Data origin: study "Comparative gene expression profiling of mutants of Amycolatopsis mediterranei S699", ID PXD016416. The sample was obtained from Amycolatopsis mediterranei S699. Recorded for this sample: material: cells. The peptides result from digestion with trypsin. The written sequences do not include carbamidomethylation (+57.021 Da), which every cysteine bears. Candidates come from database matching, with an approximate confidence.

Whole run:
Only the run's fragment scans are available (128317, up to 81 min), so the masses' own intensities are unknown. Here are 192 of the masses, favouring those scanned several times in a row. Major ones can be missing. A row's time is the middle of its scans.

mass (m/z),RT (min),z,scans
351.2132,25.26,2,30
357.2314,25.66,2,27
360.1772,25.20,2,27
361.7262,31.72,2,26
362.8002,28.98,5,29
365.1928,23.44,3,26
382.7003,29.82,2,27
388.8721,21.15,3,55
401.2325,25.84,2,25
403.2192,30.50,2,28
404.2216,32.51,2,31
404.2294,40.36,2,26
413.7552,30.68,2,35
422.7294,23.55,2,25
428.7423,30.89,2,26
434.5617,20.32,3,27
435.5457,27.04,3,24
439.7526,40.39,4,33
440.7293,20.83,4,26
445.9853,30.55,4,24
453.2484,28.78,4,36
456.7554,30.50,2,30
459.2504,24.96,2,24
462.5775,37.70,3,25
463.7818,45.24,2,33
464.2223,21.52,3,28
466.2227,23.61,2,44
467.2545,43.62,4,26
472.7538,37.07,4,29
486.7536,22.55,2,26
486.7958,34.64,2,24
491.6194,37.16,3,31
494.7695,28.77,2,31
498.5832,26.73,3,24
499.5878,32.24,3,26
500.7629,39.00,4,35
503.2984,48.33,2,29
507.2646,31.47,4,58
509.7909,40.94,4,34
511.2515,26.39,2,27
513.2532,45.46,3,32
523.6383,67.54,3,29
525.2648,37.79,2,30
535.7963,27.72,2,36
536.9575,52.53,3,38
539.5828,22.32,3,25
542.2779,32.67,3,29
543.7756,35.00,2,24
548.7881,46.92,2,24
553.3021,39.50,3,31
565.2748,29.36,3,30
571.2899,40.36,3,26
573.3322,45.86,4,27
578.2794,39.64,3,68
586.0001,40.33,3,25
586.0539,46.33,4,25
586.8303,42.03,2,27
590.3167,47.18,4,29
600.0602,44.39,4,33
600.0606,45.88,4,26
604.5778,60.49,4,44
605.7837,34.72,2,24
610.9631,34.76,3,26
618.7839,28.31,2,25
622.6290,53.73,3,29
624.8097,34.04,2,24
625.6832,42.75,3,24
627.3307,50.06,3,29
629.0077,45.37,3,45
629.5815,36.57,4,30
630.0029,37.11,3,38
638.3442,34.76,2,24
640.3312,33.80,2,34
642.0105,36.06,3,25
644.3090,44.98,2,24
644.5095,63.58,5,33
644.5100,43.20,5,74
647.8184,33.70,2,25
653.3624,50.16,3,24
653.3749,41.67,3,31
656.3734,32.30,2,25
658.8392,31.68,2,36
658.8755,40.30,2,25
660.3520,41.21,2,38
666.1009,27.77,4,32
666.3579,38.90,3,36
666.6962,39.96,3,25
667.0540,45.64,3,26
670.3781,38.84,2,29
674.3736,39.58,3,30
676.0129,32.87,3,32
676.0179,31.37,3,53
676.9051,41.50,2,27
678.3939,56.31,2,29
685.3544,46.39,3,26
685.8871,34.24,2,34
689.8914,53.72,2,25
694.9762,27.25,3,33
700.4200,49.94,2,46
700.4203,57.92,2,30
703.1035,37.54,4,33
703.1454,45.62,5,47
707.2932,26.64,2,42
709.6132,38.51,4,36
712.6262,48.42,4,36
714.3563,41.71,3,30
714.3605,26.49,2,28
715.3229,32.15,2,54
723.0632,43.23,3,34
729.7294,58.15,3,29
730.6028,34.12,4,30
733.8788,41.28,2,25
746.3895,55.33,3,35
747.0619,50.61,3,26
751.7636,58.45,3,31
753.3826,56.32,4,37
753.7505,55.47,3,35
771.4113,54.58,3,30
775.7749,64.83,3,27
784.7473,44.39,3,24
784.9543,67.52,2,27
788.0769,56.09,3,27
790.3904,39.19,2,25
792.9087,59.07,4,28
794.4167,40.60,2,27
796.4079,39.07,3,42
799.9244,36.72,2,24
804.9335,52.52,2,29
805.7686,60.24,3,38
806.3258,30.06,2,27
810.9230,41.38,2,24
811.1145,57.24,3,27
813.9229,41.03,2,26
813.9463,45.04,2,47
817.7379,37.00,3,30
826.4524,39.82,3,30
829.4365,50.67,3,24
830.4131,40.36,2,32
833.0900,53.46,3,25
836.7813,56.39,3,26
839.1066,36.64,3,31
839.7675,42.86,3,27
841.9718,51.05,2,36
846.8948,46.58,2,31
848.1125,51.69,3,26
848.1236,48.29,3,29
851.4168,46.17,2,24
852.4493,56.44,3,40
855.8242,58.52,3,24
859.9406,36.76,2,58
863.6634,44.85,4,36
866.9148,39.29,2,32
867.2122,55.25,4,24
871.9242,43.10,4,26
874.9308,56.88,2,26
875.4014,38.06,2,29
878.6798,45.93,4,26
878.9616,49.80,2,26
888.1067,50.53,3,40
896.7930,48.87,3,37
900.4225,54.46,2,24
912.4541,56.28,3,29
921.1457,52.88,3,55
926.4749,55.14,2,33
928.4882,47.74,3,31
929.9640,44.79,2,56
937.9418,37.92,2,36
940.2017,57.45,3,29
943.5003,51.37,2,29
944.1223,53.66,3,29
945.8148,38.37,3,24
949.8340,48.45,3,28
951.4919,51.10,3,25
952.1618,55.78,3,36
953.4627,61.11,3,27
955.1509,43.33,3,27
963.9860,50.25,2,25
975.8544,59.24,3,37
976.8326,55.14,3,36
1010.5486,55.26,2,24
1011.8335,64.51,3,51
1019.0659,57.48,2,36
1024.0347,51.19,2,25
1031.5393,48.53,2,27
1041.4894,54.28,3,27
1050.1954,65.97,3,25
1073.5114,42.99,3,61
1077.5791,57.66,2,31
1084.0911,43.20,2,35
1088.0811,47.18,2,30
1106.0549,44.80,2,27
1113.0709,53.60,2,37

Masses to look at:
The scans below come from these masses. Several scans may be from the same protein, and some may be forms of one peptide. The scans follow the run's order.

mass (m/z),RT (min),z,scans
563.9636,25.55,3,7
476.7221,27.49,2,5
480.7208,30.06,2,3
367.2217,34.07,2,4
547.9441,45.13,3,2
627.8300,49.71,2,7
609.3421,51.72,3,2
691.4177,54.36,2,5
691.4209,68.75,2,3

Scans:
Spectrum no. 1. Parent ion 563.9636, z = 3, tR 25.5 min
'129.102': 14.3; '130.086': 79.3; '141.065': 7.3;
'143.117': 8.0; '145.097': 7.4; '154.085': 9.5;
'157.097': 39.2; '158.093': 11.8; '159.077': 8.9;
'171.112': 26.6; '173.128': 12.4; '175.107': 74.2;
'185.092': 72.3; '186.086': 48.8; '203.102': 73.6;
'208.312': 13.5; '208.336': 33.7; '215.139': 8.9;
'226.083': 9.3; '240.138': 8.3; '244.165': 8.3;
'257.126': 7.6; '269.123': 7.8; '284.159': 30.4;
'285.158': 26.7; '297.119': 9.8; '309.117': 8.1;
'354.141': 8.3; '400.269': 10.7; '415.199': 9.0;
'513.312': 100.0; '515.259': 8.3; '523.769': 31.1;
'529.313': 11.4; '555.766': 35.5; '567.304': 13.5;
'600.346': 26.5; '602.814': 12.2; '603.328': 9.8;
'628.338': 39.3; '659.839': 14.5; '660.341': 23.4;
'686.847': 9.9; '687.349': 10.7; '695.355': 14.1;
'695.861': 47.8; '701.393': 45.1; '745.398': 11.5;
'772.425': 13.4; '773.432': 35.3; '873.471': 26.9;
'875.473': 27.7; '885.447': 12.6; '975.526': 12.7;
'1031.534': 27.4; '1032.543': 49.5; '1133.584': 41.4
Explained peaks:
ion	m/z
y2 +PK	244.165
y3 +R	400.269
y4 +E	529.313
y5 +A	600.346
y6 +T	701.393
y7 +A	772.425
y8 +T	873.471
y10 +GT	1031.534
b2 +TT	203.102
y1-18	129.102
y1-17	130.086
b2-18	185.092
b3-18	284.159
a2	175.107
internal ANA	257.126
Putative peptide: TTVANATGTTATAERPK - near certain
Protein: DNA polymerase I (polA, A0A9R0P256)

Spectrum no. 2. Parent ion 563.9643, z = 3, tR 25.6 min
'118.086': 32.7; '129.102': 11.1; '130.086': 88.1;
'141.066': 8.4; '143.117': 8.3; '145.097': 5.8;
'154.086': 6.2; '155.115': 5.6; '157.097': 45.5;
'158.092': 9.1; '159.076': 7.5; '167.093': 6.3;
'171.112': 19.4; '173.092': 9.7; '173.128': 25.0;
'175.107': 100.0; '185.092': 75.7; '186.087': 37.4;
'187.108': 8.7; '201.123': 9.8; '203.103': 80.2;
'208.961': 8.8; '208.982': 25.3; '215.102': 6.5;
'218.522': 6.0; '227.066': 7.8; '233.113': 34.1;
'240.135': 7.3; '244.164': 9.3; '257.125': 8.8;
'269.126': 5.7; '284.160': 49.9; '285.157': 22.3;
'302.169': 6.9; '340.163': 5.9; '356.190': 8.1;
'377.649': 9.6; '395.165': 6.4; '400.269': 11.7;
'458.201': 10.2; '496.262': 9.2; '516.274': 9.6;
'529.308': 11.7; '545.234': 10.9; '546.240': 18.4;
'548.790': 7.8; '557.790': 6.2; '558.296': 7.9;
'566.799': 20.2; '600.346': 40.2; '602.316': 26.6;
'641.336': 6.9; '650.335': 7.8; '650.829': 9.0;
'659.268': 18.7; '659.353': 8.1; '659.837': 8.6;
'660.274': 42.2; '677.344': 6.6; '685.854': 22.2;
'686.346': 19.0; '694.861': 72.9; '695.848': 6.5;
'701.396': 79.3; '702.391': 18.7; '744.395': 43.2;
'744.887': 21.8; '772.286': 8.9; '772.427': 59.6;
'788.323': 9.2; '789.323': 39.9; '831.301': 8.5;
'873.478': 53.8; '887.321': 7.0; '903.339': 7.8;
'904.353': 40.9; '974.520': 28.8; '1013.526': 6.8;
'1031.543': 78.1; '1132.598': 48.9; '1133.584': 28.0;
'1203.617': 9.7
The same precursor as scan 1 and at about the same time. Recurring here: that scan's y2, y3, y4, y5, y6, y7, y8 and y10.
Explained peaks:
ion	m/z
y2 +PK	244.164
y3 +R	400.269
y4 +E	529.308
y5 +A	600.346
y6 +T	701.396
y7 +A	772.427
y8 +T	873.478
y9 +T	974.520
y10 +G	1031.543
y10^2+	516.274
y11 +T	1132.598
y11^2+	566.799
y12 +A	1203.617
y12^2+	602.316
y13^2+ +N	659.353
y14^2+ +A	694.861
y15^2+ +V	744.395
b2 +TT	203.103
b3 +V	302.169
b6 +ANA	558.296
y1-18	129.102
y1-17	130.086
y10-18	1013.526
y11-18^2+	557.790
y13-18^2+	650.335
y13-17^2+	650.829
y14-18^2+	685.854
y14-17^2+	686.346
b2-18	185.092
b3-18	284.160
b7-18	641.336
a2	175.107
internal TG-18	141.066
internal VA-28	143.117
internal AT-28	145.097
internal AN-28	158.092
internal TG	159.076
internal VA	171.112
internal AT	173.092
internal TV-28	173.128
internal AN	186.087
internal TV	201.123
internal ANA	257.125
internal VAN	285.157
internal VANA	356.190
Putative peptide: TTVANATGTTATAERPK - near certain
Protein: DNA polymerase I (polA, A0A9R0P256)

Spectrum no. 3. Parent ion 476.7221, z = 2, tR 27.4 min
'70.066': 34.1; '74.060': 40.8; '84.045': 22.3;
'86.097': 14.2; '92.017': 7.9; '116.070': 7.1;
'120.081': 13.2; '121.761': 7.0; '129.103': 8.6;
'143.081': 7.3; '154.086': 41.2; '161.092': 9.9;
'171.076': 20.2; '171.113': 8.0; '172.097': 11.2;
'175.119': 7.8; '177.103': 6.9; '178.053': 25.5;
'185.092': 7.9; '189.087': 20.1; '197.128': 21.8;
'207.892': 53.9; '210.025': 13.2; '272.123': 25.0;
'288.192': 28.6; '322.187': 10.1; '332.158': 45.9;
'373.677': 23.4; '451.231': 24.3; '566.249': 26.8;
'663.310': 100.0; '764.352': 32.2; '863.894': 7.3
Explained peaks:
ion	m/z
y1 +R	175.119
y2 +F	322.187
y3 +E	451.231
y5 +PD	663.310
y5^2+	332.158
y6 +T	764.352
b2 +ST	189.087
y6-18^2+	373.677
b2-18	171.076
b3-18	272.123
a2	161.092
P immonium	70.066
T immonium	74.060
E-18 immonium	84.045
F immonium	120.081
Putative peptide: STTPDEFR - near certain
Protein: DNA polymerase I (polA, A0A9R0P256)

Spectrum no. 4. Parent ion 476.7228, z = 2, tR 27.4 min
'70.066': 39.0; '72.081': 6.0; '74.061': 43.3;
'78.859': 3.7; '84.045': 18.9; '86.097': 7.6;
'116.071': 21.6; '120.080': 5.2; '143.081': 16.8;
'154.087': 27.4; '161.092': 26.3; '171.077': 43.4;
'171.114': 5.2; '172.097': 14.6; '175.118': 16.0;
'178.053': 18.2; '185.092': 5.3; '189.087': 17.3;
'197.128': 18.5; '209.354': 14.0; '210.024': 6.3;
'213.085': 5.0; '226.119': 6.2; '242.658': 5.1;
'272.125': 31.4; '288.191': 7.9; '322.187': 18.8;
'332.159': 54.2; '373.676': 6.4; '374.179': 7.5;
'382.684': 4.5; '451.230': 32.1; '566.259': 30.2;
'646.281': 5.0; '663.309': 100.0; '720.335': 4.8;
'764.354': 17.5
The same precursor as scan 3 and at about the same time. Recurring here: scan 3's b2, y1, y2, y3, y5, y5^2+ and y6.
Explained peaks:
ion	m/z
y1 +R	175.118
y2 +F	322.187
y3 +E	451.230
y4 +D	566.259
y5 +P	663.309
y5^2+	332.159
y6 +T	764.354
y6^2+	382.684
b2 +ST	189.087
y5-17	646.281
y6-18^2+	373.676
b2-18	171.077
b3-18	272.125
a2	161.092
internal PD-28	185.092
internal PD	213.085
P immonium	70.066
T immonium	74.061
E-18 immonium	84.045
F immonium	120.080
Putative peptide: STTPDEFR - near certain
Protein: DNA polymerase I (polA, A0A9R0P256)

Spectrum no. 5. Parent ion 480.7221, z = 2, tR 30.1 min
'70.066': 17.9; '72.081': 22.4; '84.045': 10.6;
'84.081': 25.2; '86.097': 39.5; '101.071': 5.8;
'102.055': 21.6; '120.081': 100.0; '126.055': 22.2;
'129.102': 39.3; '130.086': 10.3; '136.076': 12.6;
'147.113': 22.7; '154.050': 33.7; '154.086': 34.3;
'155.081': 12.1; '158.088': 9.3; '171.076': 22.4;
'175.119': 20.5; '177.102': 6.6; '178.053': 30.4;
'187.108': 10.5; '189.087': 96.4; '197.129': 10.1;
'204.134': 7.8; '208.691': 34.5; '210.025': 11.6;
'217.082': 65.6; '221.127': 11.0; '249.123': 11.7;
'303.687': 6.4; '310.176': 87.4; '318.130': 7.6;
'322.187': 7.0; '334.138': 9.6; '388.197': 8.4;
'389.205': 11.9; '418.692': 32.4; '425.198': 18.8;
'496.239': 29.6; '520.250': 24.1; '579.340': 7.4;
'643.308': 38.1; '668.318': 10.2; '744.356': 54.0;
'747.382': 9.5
Explained peaks:
ion	m/z
y1 +K	147.113
y2 +Y	310.176
y3 +D	425.198
y4 +A	496.239
y5 +F	643.308
y6 +T	744.356
b2 +SE	217.082
b3 +T	318.130
y1-18	129.102
y1-17	130.086
a2	189.087
internal TF-28	221.127
internal TF	249.123
internal FAD	334.138
E-18 immonium	84.045
K-17 immonium	84.081
E immonium	102.055
F immonium	120.081
Y immonium	136.076
Putative peptide: SETFADYK - very likely
Protein: DNA polymerase I (polA, A0A9R0P256)

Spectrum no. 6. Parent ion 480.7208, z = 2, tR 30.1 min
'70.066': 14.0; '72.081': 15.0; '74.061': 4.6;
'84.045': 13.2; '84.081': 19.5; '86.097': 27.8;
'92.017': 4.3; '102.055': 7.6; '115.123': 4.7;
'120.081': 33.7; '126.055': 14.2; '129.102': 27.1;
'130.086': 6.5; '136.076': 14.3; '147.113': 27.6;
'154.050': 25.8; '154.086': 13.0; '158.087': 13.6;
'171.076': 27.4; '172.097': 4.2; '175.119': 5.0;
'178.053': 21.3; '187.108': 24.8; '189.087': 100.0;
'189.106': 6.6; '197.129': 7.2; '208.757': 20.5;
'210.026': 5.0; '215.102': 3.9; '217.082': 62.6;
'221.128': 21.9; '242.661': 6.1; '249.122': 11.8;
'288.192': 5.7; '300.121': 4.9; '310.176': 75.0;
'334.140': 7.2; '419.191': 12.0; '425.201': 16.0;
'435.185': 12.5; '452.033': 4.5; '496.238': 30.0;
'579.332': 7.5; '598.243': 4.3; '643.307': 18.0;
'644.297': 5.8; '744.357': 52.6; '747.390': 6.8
Same precursor as scan 5 and at about the same time. Recurring here: that scan's b2, y1, y2, y3, y4, y5 and y6.
Explained peaks:
ion	m/z
y1 +K	147.113
y2 +Y	310.176
y3 +D	425.201
y4 +A	496.238
y5 +F	643.307
y6 +T	744.357
b2 +SE	217.082
y1-18	129.102
y1-17	130.086
b3-18	300.121
a2	189.087
internal TF-28	221.128
internal TF	249.122
internal FAD	334.140
internal TFAD	435.185
T immonium	74.061
E-18 immonium	84.045
K-17 immonium	84.081
E immonium	102.055
F immonium	120.081
Y immonium	136.076
Putative peptide: SETFADYK - near certain
Protein: DNA polymerase I (polA, A0A9R0P256)

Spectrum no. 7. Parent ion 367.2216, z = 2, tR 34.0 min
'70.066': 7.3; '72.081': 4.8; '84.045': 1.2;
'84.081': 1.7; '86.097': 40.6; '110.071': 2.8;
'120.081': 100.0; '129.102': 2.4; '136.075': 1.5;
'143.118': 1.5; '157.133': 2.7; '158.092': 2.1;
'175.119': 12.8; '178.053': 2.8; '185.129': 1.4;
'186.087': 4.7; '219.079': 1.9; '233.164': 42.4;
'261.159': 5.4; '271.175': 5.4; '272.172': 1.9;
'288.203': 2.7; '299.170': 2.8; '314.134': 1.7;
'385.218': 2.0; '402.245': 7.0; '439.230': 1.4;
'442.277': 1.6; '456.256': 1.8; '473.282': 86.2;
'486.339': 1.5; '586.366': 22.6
Explained peaks: no ion series assigned
Putative peptide: unidentified

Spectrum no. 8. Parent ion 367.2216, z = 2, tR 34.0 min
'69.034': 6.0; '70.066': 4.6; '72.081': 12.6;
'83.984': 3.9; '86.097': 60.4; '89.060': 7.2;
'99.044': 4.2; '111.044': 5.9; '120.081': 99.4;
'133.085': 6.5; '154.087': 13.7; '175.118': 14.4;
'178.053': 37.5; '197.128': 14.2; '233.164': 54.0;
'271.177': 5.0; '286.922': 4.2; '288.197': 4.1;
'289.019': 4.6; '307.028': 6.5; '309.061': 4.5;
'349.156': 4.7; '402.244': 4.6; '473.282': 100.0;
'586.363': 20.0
Explained peaks:
ion	m/z
y1 +R	175.118
y5	473.282
y6 +L	586.363
a2	233.164
L/I immonium	86.097
F immonium	120.081
Putative peptide: FLLAGGR - toss-up
Protein: Type VII secretion protein EccB (RAM_11445, A0A9R0U7J4), if the peptide is right

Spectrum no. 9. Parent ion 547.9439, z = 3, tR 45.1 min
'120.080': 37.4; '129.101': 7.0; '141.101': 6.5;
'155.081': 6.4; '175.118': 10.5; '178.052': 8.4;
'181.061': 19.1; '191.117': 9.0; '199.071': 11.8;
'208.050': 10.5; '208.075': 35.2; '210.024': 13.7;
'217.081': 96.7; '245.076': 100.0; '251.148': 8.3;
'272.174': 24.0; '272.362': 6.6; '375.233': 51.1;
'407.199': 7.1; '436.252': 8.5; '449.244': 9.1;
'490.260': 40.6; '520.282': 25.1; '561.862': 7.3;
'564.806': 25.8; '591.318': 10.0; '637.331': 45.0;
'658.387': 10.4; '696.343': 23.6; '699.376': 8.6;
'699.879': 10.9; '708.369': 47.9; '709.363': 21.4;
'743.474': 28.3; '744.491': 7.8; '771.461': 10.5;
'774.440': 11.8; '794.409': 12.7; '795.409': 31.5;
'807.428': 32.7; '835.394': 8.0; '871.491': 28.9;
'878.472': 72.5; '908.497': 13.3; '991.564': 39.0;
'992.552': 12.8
Explained peaks:
ion	m/z
y1 +R	175.118
y3 +LS	375.233
y4 +D	490.260
y5 +F	637.331
y6 +A	708.369
y7 +V	807.428
y8 +A	878.472
y9 +L	991.564
y10^2+ +H	564.806
y13^2+ +APT	699.376
b2 +DE	245.076
b8	835.394
a2	217.081
internal HL	251.148
F immonium	120.080
y13^2+ isotope	699.879
Putative peptide: DEAPTHLAVAFDLSR - near certain
Protein: DNA polymerase I (polA, A0A9R0P256)

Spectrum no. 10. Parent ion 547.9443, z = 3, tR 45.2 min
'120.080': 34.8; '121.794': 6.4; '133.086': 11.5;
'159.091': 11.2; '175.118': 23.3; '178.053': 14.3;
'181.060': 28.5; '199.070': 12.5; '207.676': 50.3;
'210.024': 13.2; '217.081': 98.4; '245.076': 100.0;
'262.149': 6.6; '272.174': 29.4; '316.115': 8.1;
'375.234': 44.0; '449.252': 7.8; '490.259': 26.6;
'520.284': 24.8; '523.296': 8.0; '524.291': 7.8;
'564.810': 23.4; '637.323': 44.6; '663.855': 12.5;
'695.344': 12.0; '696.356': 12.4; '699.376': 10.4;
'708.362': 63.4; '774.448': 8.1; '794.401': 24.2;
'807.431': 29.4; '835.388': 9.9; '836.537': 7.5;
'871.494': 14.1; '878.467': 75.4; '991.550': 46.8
Same precursor as scan 9 and at about the same time. Shared peaks include scan 9's y4, y5, y6, y7, y8, y9, y10^2+ and y13^2+.
Explained peaks:
ion	m/z
y1 +R	175.118
y2 +S	262.149
y3 +L	375.234
y4 +D	490.259
y5 +F	637.323
y6 +A	708.362
y7 +V	807.431
y8 +A	878.467
y9 +L	991.550
y10^2+ +H	564.810
y12^2+ +PT	663.855
y13^2+ +A	699.376
b2 +DE	245.076
b3 +A	316.115
b8	835.388
a2	217.081
internal PTHLA	520.284
F immonium	120.080
Putative peptide: DEAPTHLAVAFDLSR - near certain
Protein: DNA polymerase I (polA, A0A9R0P256)

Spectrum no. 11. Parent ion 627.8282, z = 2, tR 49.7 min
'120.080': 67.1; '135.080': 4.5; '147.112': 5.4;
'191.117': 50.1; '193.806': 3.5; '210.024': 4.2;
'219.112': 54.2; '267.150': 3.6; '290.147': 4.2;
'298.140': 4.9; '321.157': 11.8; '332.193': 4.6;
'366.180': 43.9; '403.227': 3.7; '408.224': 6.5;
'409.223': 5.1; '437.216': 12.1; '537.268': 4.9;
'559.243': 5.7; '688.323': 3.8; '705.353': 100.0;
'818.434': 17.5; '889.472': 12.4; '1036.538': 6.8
Explained peaks:
ion	m/z
y1 +K	147.112
y3 +NF	408.224
y4 +E	537.268
y6 +PA	705.353
y7 +L	818.434
y8 +A	889.472
y9 +F	1036.538
b2 +AF	219.112
b3 +F	366.180
b4 +A	437.216
y6-17	688.323
a2	191.117
a4	409.223
internal PAE	298.140
internal FAL	332.193
F immonium	120.080
Putative peptide: AFFALPAENFK - near certain
Protein: DNA polymerase I (polA, A0A9R0P256)

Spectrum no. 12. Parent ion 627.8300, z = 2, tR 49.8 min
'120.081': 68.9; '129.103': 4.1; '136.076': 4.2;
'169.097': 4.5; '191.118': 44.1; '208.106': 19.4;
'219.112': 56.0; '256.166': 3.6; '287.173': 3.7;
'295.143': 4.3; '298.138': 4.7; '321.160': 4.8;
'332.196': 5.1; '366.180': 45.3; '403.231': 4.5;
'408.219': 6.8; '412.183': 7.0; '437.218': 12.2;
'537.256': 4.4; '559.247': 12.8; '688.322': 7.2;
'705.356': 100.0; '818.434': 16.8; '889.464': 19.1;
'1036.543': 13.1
Same precursor as scan 11 and at about the same time. Recurring here: that scan's b2, b3, b4, y3, y6, y7, y8 and y9.
Explained peaks:
ion	m/z
y3 +NFK	408.219
y6 +PAE	705.356
y7 +L	818.434
y8 +A	889.464
y9 +F	1036.543
b2 +AF	219.112
b3 +F	366.180
b4 +A	437.218
y1-18	129.103
y6-17	688.322
a2	191.118
internal PA	169.097
internal FF	295.143
internal PAE	298.138
internal FAL	332.196
internal PAEN	412.183
internal PAENF	559.247
F immonium	120.081
Putative peptide: AFFALPAENFK - near certain
Protein: DNA polymerase I (polA, A0A9R0P256)

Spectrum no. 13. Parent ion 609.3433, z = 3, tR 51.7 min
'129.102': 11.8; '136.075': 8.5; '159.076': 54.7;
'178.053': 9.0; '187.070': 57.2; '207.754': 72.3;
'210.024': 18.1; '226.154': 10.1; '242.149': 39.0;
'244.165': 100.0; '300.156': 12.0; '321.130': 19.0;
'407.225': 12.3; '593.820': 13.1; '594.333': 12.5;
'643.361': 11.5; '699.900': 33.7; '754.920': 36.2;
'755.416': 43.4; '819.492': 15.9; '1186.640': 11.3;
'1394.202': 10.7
Explained peaks:
ion	m/z
y2 +PK	244.165
y3 +Y	407.225
y7	819.492
y10 +TEH	1186.640
y10^2+	593.820
y11^2+ +V	643.361
y12^2+ +L	699.900
b2 +DA	187.070
b3 +L	300.156
y1-18	129.102
y2-18	226.154
y13-18^2+	754.920
y13-17^2+	755.416
a2	159.076
internal LQ	242.149
Y immonium	136.075
Putative peptide: DALQLVTEHVTVLYPK - near certain
Protein: DNA polymerase I (polA, A0A9R0P256)

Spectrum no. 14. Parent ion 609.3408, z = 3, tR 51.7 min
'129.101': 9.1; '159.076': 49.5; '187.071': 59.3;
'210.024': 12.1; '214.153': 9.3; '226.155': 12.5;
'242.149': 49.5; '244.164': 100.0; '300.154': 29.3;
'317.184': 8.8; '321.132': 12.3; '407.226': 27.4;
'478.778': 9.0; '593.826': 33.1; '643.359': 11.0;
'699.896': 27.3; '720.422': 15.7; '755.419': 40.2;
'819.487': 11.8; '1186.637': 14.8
Same precursor as scan 13 and at about the same time. Recurring here: that scan's b3, y2, y3, y7, y10, y10^2+, y11^2+ and y12^2+.
Explained peaks:
ion	m/z
y2 +PK	244.164
y3 +Y	407.226
y6 +TVL	720.422
y7 +V	819.487
y8^2+ +H	478.778
y10 +TE	1186.637
y10^2+	593.826
y11^2+ +V	643.359
y12^2+ +L	699.896
b2 +DA	187.071
b3 +L	300.154
y1-18	129.101
y2-18	226.155
y13-17^2+	755.419
a2	159.076
internal LQ-28	214.153
internal LQ	242.149
Putative peptide: DALQLVTEHVTVLYPK - near certain
Protein: DNA polymerase I (polA, A0A9R0P256)

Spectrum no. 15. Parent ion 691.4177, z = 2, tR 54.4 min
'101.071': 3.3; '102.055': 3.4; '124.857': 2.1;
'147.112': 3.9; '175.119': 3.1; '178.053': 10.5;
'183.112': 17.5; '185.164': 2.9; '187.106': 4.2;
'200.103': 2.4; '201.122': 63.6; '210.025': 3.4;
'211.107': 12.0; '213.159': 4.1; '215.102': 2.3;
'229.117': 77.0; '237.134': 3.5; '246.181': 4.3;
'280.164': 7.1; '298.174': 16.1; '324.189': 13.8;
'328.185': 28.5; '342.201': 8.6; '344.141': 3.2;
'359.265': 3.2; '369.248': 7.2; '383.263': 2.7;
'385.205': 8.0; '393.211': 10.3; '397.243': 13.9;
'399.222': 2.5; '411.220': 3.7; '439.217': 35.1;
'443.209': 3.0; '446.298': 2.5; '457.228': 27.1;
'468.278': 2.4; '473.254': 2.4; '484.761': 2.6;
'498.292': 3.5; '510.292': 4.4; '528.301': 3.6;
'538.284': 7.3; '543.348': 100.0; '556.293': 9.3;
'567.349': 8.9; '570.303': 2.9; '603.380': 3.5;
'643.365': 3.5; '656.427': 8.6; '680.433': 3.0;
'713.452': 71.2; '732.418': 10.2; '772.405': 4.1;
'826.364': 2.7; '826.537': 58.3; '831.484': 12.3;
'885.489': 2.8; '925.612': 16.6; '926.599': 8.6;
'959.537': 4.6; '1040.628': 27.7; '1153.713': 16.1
Explained peaks:
ion	m/z
y1 +K	147.112
y2 +V	246.181
y3 +L	359.265
y4 +S	446.298
y5 +P	543.348
y6 +I	656.427
y7 +G	713.452
y8 +L	826.537
y9 +V	925.612
y10 +D	1040.628
y11 +L	1153.713
b2 +EV	229.117
b3 +L	342.201
b4 +D	457.228
b5 +V	556.293
b2-18	211.107
b3-18	324.189
b4-18	439.217
b5-18	538.284
a1	102.055
a2	201.122
a5	528.301
internal VL-28	185.164
internal DV-28	187.106
internal VL	213.159
internal DV	215.102
internal IPS-18	280.164
internal IPS	298.174
internal VLD	328.185
internal VLGI	383.263
internal DVLG	385.205
internal PSLV	397.243
Putative peptide: EVLDVLGIPSLVK - near certain
Protein: DNA polymerase I (polA, A0A9R0P256)
Further peaks fit a co-eluting peptide: VHHVVAELTQQVETTLLR, 3+, precursor 691.72. Ions: y1 175.119, b2 237.134, y5 603.380, b6 643.365, y6 732.418, b7 772.405, y7 831.484, b8 885.489

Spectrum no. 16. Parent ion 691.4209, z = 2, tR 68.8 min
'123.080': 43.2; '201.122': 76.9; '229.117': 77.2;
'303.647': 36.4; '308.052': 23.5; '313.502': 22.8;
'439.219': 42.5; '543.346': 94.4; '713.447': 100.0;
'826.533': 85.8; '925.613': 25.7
Same precursor as scan 15, but 14 min later. The peaks in common include scan 15's b2, y5, y7, y8 and y9.
Explained peaks:
ion	m/z
y5	543.346
y7 +GI	713.447
y8 +L	826.533
y9 +V	925.613
b2 +EV	229.117
b4-18	439.219
a2	201.122
Putative peptide: EVLDVLGIPSLVK - very likely
Protein: DNA polymerase I (polA, A0A9R0P256)

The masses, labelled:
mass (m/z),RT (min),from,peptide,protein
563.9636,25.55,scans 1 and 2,TTVANATGTTATAERPK,polA
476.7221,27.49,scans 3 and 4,STTPDEFR,polA
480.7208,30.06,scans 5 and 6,SETFADYK,polA
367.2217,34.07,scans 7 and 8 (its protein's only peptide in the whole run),FLLAGGR (only a guess),"Type VII secretion protein EccB (A0A9R0U7J4), if the peptide is right (rests on one peptide)"
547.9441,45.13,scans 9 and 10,DEAPTHLAVAFDLSR,polA
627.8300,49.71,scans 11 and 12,AFFALPAENFK,polA
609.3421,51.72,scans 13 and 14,DALQLVTEHVTVLYPK,polA
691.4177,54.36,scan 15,EVLDVLGIPSLVK,polA
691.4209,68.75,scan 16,EVLDVLGIPSLVK,polA

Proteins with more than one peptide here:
- Scans 1, 2, 3, 4, 5, 6, 9, 10, 11, 12, 13, 14, 15 and 16: 7 peptides of DNA polymerase I (polA, A0A9R0P256). These scans cover residues 7-23, 36-46, 69-83, 88-95, 99-106, 114-126 and 157-172 of its 913 residues.